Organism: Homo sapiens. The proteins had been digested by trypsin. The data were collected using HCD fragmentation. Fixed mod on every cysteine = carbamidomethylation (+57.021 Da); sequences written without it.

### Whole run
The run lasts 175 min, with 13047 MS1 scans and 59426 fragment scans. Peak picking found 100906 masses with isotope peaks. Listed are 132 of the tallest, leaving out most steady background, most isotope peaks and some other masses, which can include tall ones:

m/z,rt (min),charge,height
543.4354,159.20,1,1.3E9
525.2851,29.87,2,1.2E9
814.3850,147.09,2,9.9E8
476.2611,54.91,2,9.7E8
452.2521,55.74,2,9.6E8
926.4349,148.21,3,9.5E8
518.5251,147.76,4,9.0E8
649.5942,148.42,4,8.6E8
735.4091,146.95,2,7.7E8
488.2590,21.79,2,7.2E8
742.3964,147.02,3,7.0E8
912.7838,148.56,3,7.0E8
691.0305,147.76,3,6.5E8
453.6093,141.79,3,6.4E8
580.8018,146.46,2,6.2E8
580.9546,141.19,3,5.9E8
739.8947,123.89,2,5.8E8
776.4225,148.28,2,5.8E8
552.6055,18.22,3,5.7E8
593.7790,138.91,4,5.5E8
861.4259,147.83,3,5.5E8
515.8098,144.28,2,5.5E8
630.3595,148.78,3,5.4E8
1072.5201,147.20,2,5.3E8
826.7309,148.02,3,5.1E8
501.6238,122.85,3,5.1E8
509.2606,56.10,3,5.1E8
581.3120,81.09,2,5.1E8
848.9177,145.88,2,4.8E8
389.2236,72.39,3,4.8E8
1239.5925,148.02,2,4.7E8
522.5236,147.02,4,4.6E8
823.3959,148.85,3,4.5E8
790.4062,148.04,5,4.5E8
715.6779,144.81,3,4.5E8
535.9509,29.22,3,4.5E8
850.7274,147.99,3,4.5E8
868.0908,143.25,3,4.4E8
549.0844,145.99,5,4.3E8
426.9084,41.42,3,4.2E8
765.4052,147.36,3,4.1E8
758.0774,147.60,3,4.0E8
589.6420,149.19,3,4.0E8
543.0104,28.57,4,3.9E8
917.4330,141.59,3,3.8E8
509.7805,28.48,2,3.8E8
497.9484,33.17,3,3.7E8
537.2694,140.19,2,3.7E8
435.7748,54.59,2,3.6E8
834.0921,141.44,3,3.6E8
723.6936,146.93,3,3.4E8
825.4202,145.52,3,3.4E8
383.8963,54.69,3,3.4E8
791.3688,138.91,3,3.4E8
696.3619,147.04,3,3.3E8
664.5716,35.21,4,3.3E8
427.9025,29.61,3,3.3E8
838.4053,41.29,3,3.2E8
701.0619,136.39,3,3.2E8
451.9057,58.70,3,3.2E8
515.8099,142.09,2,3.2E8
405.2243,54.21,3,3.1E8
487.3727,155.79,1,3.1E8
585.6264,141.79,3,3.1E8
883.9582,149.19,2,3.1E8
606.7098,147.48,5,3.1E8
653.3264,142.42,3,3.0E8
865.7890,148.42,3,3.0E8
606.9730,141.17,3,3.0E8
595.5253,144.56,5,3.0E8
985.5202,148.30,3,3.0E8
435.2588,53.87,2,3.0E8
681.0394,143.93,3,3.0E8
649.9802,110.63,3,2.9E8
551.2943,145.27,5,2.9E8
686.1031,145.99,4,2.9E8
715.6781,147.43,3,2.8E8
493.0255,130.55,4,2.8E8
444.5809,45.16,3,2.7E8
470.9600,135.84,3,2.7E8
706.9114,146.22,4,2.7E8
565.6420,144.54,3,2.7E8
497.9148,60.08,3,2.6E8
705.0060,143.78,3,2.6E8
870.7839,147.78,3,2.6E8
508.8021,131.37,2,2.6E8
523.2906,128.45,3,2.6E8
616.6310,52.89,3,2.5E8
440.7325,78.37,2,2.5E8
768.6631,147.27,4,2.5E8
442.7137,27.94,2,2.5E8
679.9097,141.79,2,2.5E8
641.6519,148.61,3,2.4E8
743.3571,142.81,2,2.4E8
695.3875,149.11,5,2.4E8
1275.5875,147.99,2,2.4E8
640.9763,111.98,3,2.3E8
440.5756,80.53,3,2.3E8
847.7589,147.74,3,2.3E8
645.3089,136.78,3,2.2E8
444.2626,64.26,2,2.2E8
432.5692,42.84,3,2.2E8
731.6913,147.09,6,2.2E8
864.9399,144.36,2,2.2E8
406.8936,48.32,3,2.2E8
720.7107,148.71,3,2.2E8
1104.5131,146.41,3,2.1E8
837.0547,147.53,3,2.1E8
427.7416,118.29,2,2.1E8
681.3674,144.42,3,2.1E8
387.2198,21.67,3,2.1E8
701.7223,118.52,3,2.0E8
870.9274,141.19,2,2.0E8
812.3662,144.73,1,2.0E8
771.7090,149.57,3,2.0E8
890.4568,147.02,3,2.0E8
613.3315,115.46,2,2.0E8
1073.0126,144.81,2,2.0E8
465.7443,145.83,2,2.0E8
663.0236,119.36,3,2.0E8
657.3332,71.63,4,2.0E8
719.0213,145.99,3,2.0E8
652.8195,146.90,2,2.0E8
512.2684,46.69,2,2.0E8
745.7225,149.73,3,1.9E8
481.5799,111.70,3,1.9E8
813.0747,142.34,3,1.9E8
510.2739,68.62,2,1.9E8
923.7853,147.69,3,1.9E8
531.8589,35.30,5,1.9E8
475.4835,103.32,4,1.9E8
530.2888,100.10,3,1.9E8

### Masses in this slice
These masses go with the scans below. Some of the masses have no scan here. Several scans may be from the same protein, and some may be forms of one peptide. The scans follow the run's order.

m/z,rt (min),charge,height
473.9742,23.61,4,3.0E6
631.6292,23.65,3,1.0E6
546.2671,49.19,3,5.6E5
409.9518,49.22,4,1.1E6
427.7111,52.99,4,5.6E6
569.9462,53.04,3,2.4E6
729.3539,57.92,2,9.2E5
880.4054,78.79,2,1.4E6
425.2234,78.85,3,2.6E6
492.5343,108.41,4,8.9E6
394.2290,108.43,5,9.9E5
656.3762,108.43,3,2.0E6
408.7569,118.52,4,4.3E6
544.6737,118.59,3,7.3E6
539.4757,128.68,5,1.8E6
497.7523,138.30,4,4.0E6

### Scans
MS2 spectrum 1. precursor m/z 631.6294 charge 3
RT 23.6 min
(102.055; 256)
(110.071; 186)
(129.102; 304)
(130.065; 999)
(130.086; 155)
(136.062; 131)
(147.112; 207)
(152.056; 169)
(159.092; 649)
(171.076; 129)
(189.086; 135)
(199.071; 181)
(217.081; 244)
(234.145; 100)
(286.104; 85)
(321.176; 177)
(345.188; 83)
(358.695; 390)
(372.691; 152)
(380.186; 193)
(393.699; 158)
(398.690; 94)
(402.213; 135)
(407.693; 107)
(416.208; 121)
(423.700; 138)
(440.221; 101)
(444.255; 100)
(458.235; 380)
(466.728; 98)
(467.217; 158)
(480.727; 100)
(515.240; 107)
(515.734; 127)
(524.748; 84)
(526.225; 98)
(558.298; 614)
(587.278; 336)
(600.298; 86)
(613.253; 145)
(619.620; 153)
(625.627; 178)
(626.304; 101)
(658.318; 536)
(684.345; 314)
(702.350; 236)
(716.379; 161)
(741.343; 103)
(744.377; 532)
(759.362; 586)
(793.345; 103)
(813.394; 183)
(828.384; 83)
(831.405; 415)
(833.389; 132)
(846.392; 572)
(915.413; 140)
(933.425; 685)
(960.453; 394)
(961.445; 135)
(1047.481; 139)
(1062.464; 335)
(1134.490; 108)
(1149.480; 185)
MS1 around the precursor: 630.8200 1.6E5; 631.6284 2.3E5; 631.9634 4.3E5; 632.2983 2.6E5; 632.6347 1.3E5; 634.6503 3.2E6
Putative peptide: TSRVNWSESSTAEHSSK (99%)
Source protein: Ankyrin repeat and sterile alpha motif domain-containing protein 1B (ANKS1B, Q7Z6G8)
Peaks accounted for:
102.055	imm. E
110.071	imm. H
129.102	y1-H2O+
130.086	y1-NH3+
147.112	y1+
159.092	imm. W
171.076	b2-H2O+
189.086	b2+
199.071	internal-SE-H2O
217.081	internal-SE
234.145	y2+
321.176	y3+
345.188	b3+
372.691	b6++
380.186	y7++
407.693	b7-NH3++
416.208	b7++
423.700	y8++
440.221	y4-H2O+
444.255	b4+
458.235	y4+
467.217	y9++
480.727	b8++
515.240	b9-H2O++
515.734	b9-NH3++
558.298	b5+
587.278	y5+
625.627	precursor-H2O+++
658.318	y6+
716.379	a6+
741.343	y7-H2O+
744.377	b6+
759.362	y7+
813.394	b7-H2O+
828.384	y8-H2O+
831.405	b7+
846.392	y8+
915.413	y9-H2O+
933.425	y9+
960.453	b8+
1047.481	b9+
1062.464	y10+

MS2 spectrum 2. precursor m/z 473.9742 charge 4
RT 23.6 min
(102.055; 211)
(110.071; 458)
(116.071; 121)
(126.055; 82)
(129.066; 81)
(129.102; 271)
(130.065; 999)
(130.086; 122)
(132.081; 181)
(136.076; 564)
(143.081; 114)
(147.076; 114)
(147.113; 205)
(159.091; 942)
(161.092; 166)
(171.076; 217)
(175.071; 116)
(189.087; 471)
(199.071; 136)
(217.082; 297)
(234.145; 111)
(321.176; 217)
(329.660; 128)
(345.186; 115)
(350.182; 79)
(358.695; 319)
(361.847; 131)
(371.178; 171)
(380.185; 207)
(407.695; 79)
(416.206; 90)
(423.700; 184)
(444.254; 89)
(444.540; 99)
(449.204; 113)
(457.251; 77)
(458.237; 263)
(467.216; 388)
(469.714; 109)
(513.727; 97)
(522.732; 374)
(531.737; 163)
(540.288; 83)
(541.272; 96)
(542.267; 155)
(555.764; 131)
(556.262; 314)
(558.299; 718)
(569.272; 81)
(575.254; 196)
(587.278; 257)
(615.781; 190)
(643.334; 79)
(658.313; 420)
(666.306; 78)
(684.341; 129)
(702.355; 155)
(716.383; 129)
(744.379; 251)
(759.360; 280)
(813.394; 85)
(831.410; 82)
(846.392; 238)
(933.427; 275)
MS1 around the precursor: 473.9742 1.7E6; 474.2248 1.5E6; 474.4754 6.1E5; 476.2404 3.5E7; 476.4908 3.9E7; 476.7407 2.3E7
Same neutral mass as scan 1, in a different charge state and at about the same time. Recurring here: that scan's y5+, y6+, y7+, y7++, y8+, y8++, y9+ and y9++.
Putative peptide: TSRVNWSESSTAEHSSK (99%)
Source protein: Ankyrin repeat and sterile alpha motif domain-containing protein 1B (ANKS1B, Q7Z6G8)
Peaks accounted for:
102.055	imm. E
110.071	imm. H
129.102	y1-H2O+
130.086	y1-NH3+
147.076	internal-SS-CO
147.113	y1+
159.091	imm. W
161.092	y3++
171.076	b2-H2O+
175.071	internal-SS
189.087	b2+
199.071	internal-SE-H2O
217.082	internal-SE
234.145	y2+
321.176	y3+
329.660	y6++
345.186	b3+
371.178	y7-H2O++
380.185	y7++
407.695	b7-NH3++
416.206	b7++
423.700	y8++
444.254	b4+
457.251	internal-SRVN
458.237	y4+
467.216	y9++
469.714	precursor-NH3++++
522.732	y10-H2O++
531.737	y10++
540.288	b5-H2O+
541.272	b5-NH3+
558.299	b5+
569.272	y5-H2O+
575.254	y11++
587.278	y5+
658.313	y6+
716.383	a6+
744.379	b6+
759.360	y7+
813.394	b7-H2O+
831.410	b7+
846.392	y8+
933.427	y9+

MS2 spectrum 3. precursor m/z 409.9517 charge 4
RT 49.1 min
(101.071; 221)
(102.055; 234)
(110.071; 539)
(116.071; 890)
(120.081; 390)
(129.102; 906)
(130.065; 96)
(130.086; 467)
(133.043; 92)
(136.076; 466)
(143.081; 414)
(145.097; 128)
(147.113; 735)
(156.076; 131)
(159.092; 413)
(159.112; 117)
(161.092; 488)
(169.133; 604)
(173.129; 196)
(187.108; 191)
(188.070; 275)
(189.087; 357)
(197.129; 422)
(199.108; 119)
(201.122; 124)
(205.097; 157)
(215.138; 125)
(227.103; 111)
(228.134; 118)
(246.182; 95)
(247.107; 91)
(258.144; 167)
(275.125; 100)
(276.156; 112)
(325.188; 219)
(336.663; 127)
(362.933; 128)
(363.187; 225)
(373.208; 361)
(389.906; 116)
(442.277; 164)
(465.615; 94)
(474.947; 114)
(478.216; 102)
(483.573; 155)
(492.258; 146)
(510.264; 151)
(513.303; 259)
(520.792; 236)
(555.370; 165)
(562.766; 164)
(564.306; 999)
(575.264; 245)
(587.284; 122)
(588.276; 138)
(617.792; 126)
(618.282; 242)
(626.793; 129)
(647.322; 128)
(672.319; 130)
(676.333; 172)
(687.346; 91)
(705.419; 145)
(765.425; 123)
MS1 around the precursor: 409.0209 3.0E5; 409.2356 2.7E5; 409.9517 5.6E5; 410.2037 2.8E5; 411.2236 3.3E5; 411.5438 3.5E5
Putative peptide: STPVQYWQHHPEK (99%)
Source protein: Ankyrin repeat and sterile alpha motif domain-containing protein 1B (ANKS1B, Q7Z6G8)
Peaks accounted for:
101.071	imm. Q
102.055	imm. E
110.071	imm. H
129.102	y1-H2O+
130.086	y1-NH3+
136.076	imm. Y
147.113	y1+
159.092	imm. W
161.092	a2+
187.108	y3++
189.087	b2+
258.144	a3+
276.156	y2+
325.188	internal-PVQ
362.933	y11++++
363.187	y11++++ isotope
373.208	y3+
483.573	y11+++
492.258	y4-H2O+
510.264	y4+
562.766	y8++
617.792	y9-H2O++
618.282	y9-NH3++
626.793	y9++
647.322	y5+
672.319	b11-H2O++
676.333	b6+

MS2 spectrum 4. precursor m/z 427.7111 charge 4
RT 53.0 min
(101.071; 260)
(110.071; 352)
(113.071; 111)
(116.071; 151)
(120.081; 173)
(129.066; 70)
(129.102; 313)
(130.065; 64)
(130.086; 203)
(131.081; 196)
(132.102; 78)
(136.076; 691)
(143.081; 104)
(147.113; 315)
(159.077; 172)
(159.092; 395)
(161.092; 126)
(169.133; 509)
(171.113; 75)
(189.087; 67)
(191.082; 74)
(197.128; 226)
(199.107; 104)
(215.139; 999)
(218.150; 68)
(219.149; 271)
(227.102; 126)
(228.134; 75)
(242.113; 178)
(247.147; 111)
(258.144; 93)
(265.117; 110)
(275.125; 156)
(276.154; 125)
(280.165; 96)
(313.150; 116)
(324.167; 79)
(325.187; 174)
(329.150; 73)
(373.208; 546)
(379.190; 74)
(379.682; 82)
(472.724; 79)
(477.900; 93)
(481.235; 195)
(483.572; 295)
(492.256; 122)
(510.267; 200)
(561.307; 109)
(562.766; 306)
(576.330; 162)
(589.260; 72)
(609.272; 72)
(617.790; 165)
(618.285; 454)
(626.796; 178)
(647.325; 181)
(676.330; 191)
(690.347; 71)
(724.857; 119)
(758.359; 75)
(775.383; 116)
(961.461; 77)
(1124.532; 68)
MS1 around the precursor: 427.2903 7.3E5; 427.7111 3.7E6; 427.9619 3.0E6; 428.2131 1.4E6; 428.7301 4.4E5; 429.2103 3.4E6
Relative to scan 3, the neutral mass is about 71.04 Da heavier. The peaks in common include that scan's y1+, y2+, y3+, y4+, y5+, y8++, y9++ and y11+++.
Putative peptide: ASTPVQYWQHHPEK (99%)
Source protein: Ankyrin repeat and sterile alpha motif domain-containing protein 1B (ANKS1B, Q7Z6G8)
Peaks accounted for:
101.071	imm. Q
110.071	imm. H
129.102	y1-H2O+
130.086	y1-NH3+
131.081	a2+
136.076	imm. Y
147.113	y1+
159.077	b2+
159.092	imm. W
161.092	internal-ST-CO
169.133	internal-PV-CO
171.113	internal-TP-CO
189.087	internal-ST
197.128	internal-PV
199.107	internal-TP
227.102	internal-PE
228.134	internal-VQ
242.113	b3-H2O+
258.144	y2-H2O+
275.125	internal-HH
276.154	y2+
324.167	y5++
325.187	internal-PVQ
373.208	y3+
379.190	y6-H2O++
379.682	y6-NH3++
472.724	y7-NH3++
481.235	y7++
483.572	y11+++
492.256	y4-H2O+
510.267	y4+
562.766	y8++
589.260	internal-WQHH
617.790	y9-H2O++
618.285	y9-NH3++
626.796	y9++
647.325	y5+
676.330	y10++
724.857	y11++
758.359	y6-NH3+
775.383	y6+
961.461	y7+
1124.532	y8+

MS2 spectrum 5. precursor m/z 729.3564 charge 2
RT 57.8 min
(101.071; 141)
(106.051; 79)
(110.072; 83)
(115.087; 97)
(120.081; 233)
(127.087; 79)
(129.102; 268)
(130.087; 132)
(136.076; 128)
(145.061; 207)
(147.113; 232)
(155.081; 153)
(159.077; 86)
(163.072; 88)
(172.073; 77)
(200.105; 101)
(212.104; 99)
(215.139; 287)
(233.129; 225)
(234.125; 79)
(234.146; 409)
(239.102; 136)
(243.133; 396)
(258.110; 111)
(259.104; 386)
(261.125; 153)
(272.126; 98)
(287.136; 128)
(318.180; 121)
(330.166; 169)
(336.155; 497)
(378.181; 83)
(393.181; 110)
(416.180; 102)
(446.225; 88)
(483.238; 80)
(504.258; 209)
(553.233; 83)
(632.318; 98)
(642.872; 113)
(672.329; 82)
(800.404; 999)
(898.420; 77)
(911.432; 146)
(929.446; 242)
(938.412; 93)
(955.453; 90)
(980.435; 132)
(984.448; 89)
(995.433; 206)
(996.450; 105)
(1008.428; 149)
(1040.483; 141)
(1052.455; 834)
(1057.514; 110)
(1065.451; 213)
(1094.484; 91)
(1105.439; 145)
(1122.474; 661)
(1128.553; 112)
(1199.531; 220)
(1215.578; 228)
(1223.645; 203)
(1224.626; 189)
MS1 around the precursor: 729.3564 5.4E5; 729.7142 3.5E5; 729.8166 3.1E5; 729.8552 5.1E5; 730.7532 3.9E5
Putative peptide: LESAQEPAGAWGNK (99%)
Source protein: Vigilin (HDLBP, Q00341)
Peaks accounted for:
101.071	imm. Q
129.102	y1-H2O+
130.087	y1-NH3+
147.113	y1+
200.105	internal-AGA
215.139	a2+
243.133	b2+
287.136	internal-SAQ
318.180	y3+
330.166	b3+
416.180	internal-ESAQ
483.238	internal-PAGAW
504.258	y4+
632.318	y6+
800.404	y8+
911.432	y9-H2O+
929.446	y9+
1040.483	y10-NH3+
1057.514	y10+
1128.553	y11+
1215.578	y12+

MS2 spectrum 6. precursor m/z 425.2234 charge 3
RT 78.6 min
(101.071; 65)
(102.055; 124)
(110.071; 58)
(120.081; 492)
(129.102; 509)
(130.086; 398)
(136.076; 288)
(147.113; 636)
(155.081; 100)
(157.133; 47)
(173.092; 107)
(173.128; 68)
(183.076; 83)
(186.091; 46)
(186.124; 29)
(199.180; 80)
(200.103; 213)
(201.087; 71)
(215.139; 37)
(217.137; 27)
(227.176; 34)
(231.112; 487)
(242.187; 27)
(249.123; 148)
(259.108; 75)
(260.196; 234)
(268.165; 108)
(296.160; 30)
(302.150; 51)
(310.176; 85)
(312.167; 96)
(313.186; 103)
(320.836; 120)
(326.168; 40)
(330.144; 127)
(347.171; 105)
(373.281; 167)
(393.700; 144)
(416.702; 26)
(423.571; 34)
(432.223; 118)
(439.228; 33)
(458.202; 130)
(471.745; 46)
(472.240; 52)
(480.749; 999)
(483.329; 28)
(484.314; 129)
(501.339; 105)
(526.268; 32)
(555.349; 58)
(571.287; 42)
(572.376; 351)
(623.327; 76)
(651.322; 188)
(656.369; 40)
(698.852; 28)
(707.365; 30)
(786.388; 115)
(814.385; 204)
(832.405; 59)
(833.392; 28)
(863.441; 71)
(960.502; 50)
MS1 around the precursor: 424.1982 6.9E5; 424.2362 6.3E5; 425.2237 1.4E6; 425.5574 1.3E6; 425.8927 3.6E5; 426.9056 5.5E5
Putative peptide: EAIPSRFYYK (99%)
Source protein: Glycerophosphocholine cholinephosphodiesterase ENPP6 (ENPP6, Q6UWR7)
Peaks accounted for:
102.055	a1+
120.081	imm. F
129.102	y1-H2O+
130.086	y1-NH3+
136.076	imm. Y
147.113	y1+
173.092	a2+
183.076	b2-H2O+
201.087	b2+
296.160	b3-H2O+
310.176	y2+
320.836	y7+++
432.223	y6++
471.745	y7-H2O++
472.240	y7-NH3++
480.749	y7++
651.322	internal-PSRFY
814.385	internal-PSRFYY
863.441	y6+

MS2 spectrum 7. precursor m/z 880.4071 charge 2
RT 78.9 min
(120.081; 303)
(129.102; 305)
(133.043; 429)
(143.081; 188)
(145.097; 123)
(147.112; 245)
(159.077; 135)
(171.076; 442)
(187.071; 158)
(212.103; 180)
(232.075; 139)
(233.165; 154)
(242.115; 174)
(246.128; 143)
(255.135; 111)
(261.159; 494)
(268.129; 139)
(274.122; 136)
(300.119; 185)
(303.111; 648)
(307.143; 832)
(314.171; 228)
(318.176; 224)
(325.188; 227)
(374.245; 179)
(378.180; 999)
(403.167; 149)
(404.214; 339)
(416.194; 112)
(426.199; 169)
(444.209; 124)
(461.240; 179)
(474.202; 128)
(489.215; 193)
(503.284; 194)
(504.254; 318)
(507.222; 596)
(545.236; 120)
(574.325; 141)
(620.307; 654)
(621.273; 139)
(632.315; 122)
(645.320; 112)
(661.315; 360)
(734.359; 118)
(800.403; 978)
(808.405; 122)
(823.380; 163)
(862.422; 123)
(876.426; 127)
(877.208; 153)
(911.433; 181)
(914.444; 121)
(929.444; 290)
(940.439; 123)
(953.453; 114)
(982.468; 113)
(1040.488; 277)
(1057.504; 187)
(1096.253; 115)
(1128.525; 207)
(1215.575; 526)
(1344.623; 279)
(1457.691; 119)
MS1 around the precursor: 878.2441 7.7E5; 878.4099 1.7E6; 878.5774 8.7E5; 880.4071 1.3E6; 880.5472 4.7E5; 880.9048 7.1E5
Compared with scan 5, this peptide measures about 302.10 Da heavier. Shared peaks include that scan's y1+, y3+, y4+, y6+, y8+, y9+, y10+ and y12+. Moved by the same mass: that scan's b2+ to 545.236 (b5+ here).
Putative peptide: AACLESAQEPAGAWGNK (99%)
Source protein: Vigilin (HDLBP, Q00341)
Peaks accounted for:
129.102	y1-H2O+
133.043	imm. C(cam)
143.081	b2+
147.112	y1+
303.111	b3+
318.176	y3+
403.167	internal-CLE
416.194	b4+
426.199	internal-AQEP
474.202	internal-ACLE
504.254	y4+
545.236	b5+
632.315	y6+
800.403	y8+
911.433	y9-H2O+
929.444	y9+
1057.504	y10+
1215.575	y12+
1344.623	y13+
1457.691	y14+

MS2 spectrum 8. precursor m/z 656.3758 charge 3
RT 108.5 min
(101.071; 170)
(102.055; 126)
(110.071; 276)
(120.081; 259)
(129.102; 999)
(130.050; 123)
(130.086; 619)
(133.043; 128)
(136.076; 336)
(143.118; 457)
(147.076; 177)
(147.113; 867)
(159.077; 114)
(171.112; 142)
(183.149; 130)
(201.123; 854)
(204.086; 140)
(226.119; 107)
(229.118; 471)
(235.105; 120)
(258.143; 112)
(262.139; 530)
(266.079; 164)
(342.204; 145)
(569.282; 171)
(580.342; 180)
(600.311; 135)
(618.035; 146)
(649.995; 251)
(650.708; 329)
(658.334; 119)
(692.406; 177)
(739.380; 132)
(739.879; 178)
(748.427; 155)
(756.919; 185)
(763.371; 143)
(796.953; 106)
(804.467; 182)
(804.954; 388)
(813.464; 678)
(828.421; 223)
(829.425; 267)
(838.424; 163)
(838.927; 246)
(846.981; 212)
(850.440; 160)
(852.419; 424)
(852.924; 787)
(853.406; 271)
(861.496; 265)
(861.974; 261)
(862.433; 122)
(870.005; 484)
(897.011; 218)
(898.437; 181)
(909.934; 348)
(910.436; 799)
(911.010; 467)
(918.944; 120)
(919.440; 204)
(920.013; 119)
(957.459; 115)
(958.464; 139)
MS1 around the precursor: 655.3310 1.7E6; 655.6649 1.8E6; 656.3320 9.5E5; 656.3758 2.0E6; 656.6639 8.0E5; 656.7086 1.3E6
Putative peptide: DLIIEQRFHRTIIGQK (90%)
Source protein: Vigilin (HDLBP, Q00341)
Peaks accounted for:
101.071	imm. Q
102.055	imm. E
110.071	imm. H
120.081	imm. F
129.102	y1-H2O+
130.086	y1-NH3+
147.113	y1+
201.123	a2+
229.118	b2+
258.143	y2-NH3+
342.204	b3+
580.342	y14+++
618.035	y15+++
650.708	precursor-NH3+++
692.406	y11++
756.919	y12++
804.467	y13-H2O++
804.954	y13-NH3++
813.464	y13++
846.981	b14++
861.496	y14-NH3++
870.005	y14++
911.010	b15++

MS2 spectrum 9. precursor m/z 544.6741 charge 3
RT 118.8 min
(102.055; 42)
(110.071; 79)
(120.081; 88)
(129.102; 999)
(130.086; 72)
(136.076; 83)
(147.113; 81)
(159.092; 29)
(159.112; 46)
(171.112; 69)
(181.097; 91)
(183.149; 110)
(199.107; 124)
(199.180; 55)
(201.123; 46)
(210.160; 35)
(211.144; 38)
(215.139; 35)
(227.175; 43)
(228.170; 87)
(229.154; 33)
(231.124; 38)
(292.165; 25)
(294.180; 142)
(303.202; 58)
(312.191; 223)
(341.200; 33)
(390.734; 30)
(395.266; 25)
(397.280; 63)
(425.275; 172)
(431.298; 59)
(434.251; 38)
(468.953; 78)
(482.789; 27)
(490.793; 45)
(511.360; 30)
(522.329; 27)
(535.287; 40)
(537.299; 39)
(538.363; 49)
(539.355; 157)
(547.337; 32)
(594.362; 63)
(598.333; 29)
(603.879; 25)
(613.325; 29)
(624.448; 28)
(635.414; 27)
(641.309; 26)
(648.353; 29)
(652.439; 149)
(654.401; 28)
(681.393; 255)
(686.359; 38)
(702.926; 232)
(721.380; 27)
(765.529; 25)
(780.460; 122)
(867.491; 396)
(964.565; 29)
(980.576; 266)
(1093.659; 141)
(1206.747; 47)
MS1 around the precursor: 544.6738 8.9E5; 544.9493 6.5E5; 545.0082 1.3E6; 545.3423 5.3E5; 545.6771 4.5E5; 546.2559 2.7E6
Putative peptide: KVPTIILSVSYKGVK (99%)
Source protein: Ankyrin repeat and sterile alpha motif domain-containing protein 1B (ANKS1B, Q7Z6G8)
Peaks accounted for:
129.102	y1-H2O+
130.086	y1-NH3+
136.076	imm. Y
147.113	y1+
171.112	internal-PT-CO
181.097	internal-PT-H2O
199.107	internal-PT
199.180	internal-II-CO
201.123	internal-LS
210.160	b2-H2O+
211.144	b2-NH3+
215.139	internal-TI
227.175	internal-II
228.170	b2+
229.154	y2-NH3+
292.165	internal-YK
294.180	internal-PTI-H2O
303.202	y3+
312.191	internal-PTI
341.200	y6++
390.734	y7++
425.275	internal-PTII
431.298	y4+
434.251	y8++
468.953	y13+++
490.793	y9++
511.360	a5+
522.329	b5-NH3+
538.363	internal-PTIIL
539.355	b5+
547.337	y10++
594.362	y5+
603.879	y11++
624.448	a6+
635.414	b6-NH3+
652.439	b6+
654.401	y12++
681.393	y6+
702.926	y13++
765.529	b7+
780.460	y7+
867.491	y8+
980.576	y9+
1093.659	y10+
1206.747	y11+

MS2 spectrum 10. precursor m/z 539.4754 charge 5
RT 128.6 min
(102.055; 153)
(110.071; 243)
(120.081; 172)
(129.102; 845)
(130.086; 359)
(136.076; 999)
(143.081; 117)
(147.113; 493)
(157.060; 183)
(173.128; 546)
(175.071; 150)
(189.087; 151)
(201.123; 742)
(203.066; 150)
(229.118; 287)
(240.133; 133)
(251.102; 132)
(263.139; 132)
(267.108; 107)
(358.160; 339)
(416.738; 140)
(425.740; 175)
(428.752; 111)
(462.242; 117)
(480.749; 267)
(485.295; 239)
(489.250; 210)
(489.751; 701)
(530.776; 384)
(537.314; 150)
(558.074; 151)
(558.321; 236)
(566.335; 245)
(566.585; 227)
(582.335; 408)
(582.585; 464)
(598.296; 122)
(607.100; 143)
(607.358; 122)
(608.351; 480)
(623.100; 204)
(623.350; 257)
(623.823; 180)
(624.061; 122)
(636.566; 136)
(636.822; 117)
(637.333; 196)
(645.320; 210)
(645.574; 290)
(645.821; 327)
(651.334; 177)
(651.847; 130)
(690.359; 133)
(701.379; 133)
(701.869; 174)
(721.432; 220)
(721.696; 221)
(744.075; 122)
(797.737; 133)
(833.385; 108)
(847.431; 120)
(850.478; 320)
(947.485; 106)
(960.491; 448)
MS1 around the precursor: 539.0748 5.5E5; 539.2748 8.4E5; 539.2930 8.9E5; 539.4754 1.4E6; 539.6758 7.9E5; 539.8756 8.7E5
Putative peptide: LSTVEHMTVYEKEAIPSRFYYK selected as M+2 (90%)
Source protein: Glycerophosphocholine cholinephosphodiesterase ENPP6 (ENPP6, Q6UWR7)
Peaks accounted for:
102.055	imm. E
110.071	imm. H
120.081	imm. F
129.102	y1-H2O+
130.086	y1-NH3+
136.076	imm. Y
147.113	y1+
173.128	a2+
201.123	b2+
480.749	y7++
637.333	y10++
701.379	y11++
847.431	y13++
947.485	y15++
960.491	y7+

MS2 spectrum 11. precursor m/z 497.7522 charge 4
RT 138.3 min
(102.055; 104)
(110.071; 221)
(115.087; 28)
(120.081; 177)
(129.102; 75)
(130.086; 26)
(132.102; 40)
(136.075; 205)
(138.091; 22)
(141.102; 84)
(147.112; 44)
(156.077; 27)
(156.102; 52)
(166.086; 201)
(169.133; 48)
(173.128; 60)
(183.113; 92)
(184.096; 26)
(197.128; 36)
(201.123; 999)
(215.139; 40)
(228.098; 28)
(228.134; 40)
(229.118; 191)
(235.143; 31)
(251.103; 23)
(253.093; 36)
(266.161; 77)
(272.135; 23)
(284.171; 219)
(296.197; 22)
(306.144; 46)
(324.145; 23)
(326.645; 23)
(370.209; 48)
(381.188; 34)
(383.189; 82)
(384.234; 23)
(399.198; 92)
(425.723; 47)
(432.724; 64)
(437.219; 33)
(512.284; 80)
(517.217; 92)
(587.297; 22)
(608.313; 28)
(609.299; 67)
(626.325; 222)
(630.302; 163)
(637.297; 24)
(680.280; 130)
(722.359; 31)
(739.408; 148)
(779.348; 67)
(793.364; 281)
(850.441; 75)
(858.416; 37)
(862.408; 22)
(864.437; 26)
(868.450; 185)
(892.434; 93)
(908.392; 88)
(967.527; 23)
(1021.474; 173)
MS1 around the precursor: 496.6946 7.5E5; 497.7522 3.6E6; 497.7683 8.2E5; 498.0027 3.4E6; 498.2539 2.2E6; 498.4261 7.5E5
Putative peptide: DLINRMDYVEINIDHK (99%)
Source protein: Vigilin (HDLBP, Q00341)
Peaks accounted for:
102.055	imm. E
110.071	imm. H
129.102	y1-H2O+
130.086	y1-NH3+
136.075	imm. Y
147.112	y1+
201.123	a2+
228.134	internal-IN
229.118	b2+
253.093	internal-DH
266.161	y2-H2O+
284.171	y2+
370.209	y6++
381.188	y3-H2O+
384.234	internal-INR
399.198	y3+
425.723	y7-H2O++
512.284	y4+
517.217	internal-NRMD
587.297	y14+++
608.313	y5-H2O+
609.299	y5-NH3+
626.325	y5+
739.408	y6+
850.441	y7-H2O+
858.416	b7+
868.450	y7+
967.527	y8+
1021.474	b8+

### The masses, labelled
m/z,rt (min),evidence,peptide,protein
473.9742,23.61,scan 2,TSRVNWSESSTAEHSSK,ANKS1B
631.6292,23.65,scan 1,TSRVNWSESSTAEHSSK,ANKS1B
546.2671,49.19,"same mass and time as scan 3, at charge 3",STPVQYWQHHPEK,ANKS1B
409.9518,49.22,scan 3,STPVQYWQHHPEK,ANKS1B
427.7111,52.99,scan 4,ASTPVQYWQHHPEK,ANKS1B
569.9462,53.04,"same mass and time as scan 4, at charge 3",ASTPVQYWQHHPEK,ANKS1B
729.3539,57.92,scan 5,LESAQEPAGAWGNK,HDLBP
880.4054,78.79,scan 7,AACLESAQEPAGAWGNK,HDLBP
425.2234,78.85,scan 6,EAIPSRFYYK,ENPP6
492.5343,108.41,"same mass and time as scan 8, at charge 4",DLIIEQRFHRTIIGQK,HDLBP
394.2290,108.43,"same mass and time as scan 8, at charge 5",DLIIEQRFHRTIIGQK,HDLBP
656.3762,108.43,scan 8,DLIIEQRFHRTIIGQK,HDLBP
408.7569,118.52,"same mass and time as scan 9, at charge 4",KVPTIILSVSYKGVK,ANKS1B
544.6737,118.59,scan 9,KVPTIILSVSYKGVK,ANKS1B
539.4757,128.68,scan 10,LSTVEHMTVYEKEAIPSRFYYK selected as M+2,ENPP6
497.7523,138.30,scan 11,DLINRMDYVEINIDHK,HDLBP

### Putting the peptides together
- Scans 1, 2, 3, 4 and 9: 4 peptides of Ankyrin repeat and sterile alpha motif domain-containing protein 1B (ANKS1B, Q7Z6G8). These scans cover residues 751-767, 1041-1054 and 1101-1115 of its 1248 residues.
- Scans 5, 7, 8 and 11: 4 peptides of Vigilin (HDLBP, Q00341). These scans cover residues 51-67, 430-445 and 511-526 of its 1268 residues.
- Scans 6 and 10: 2 peptides of Glycerophosphocholine cholinephosphodiesterase ENPP6 (ENPP6, Q6UWR7). These scans cover residues 290-311 of its 440 residues.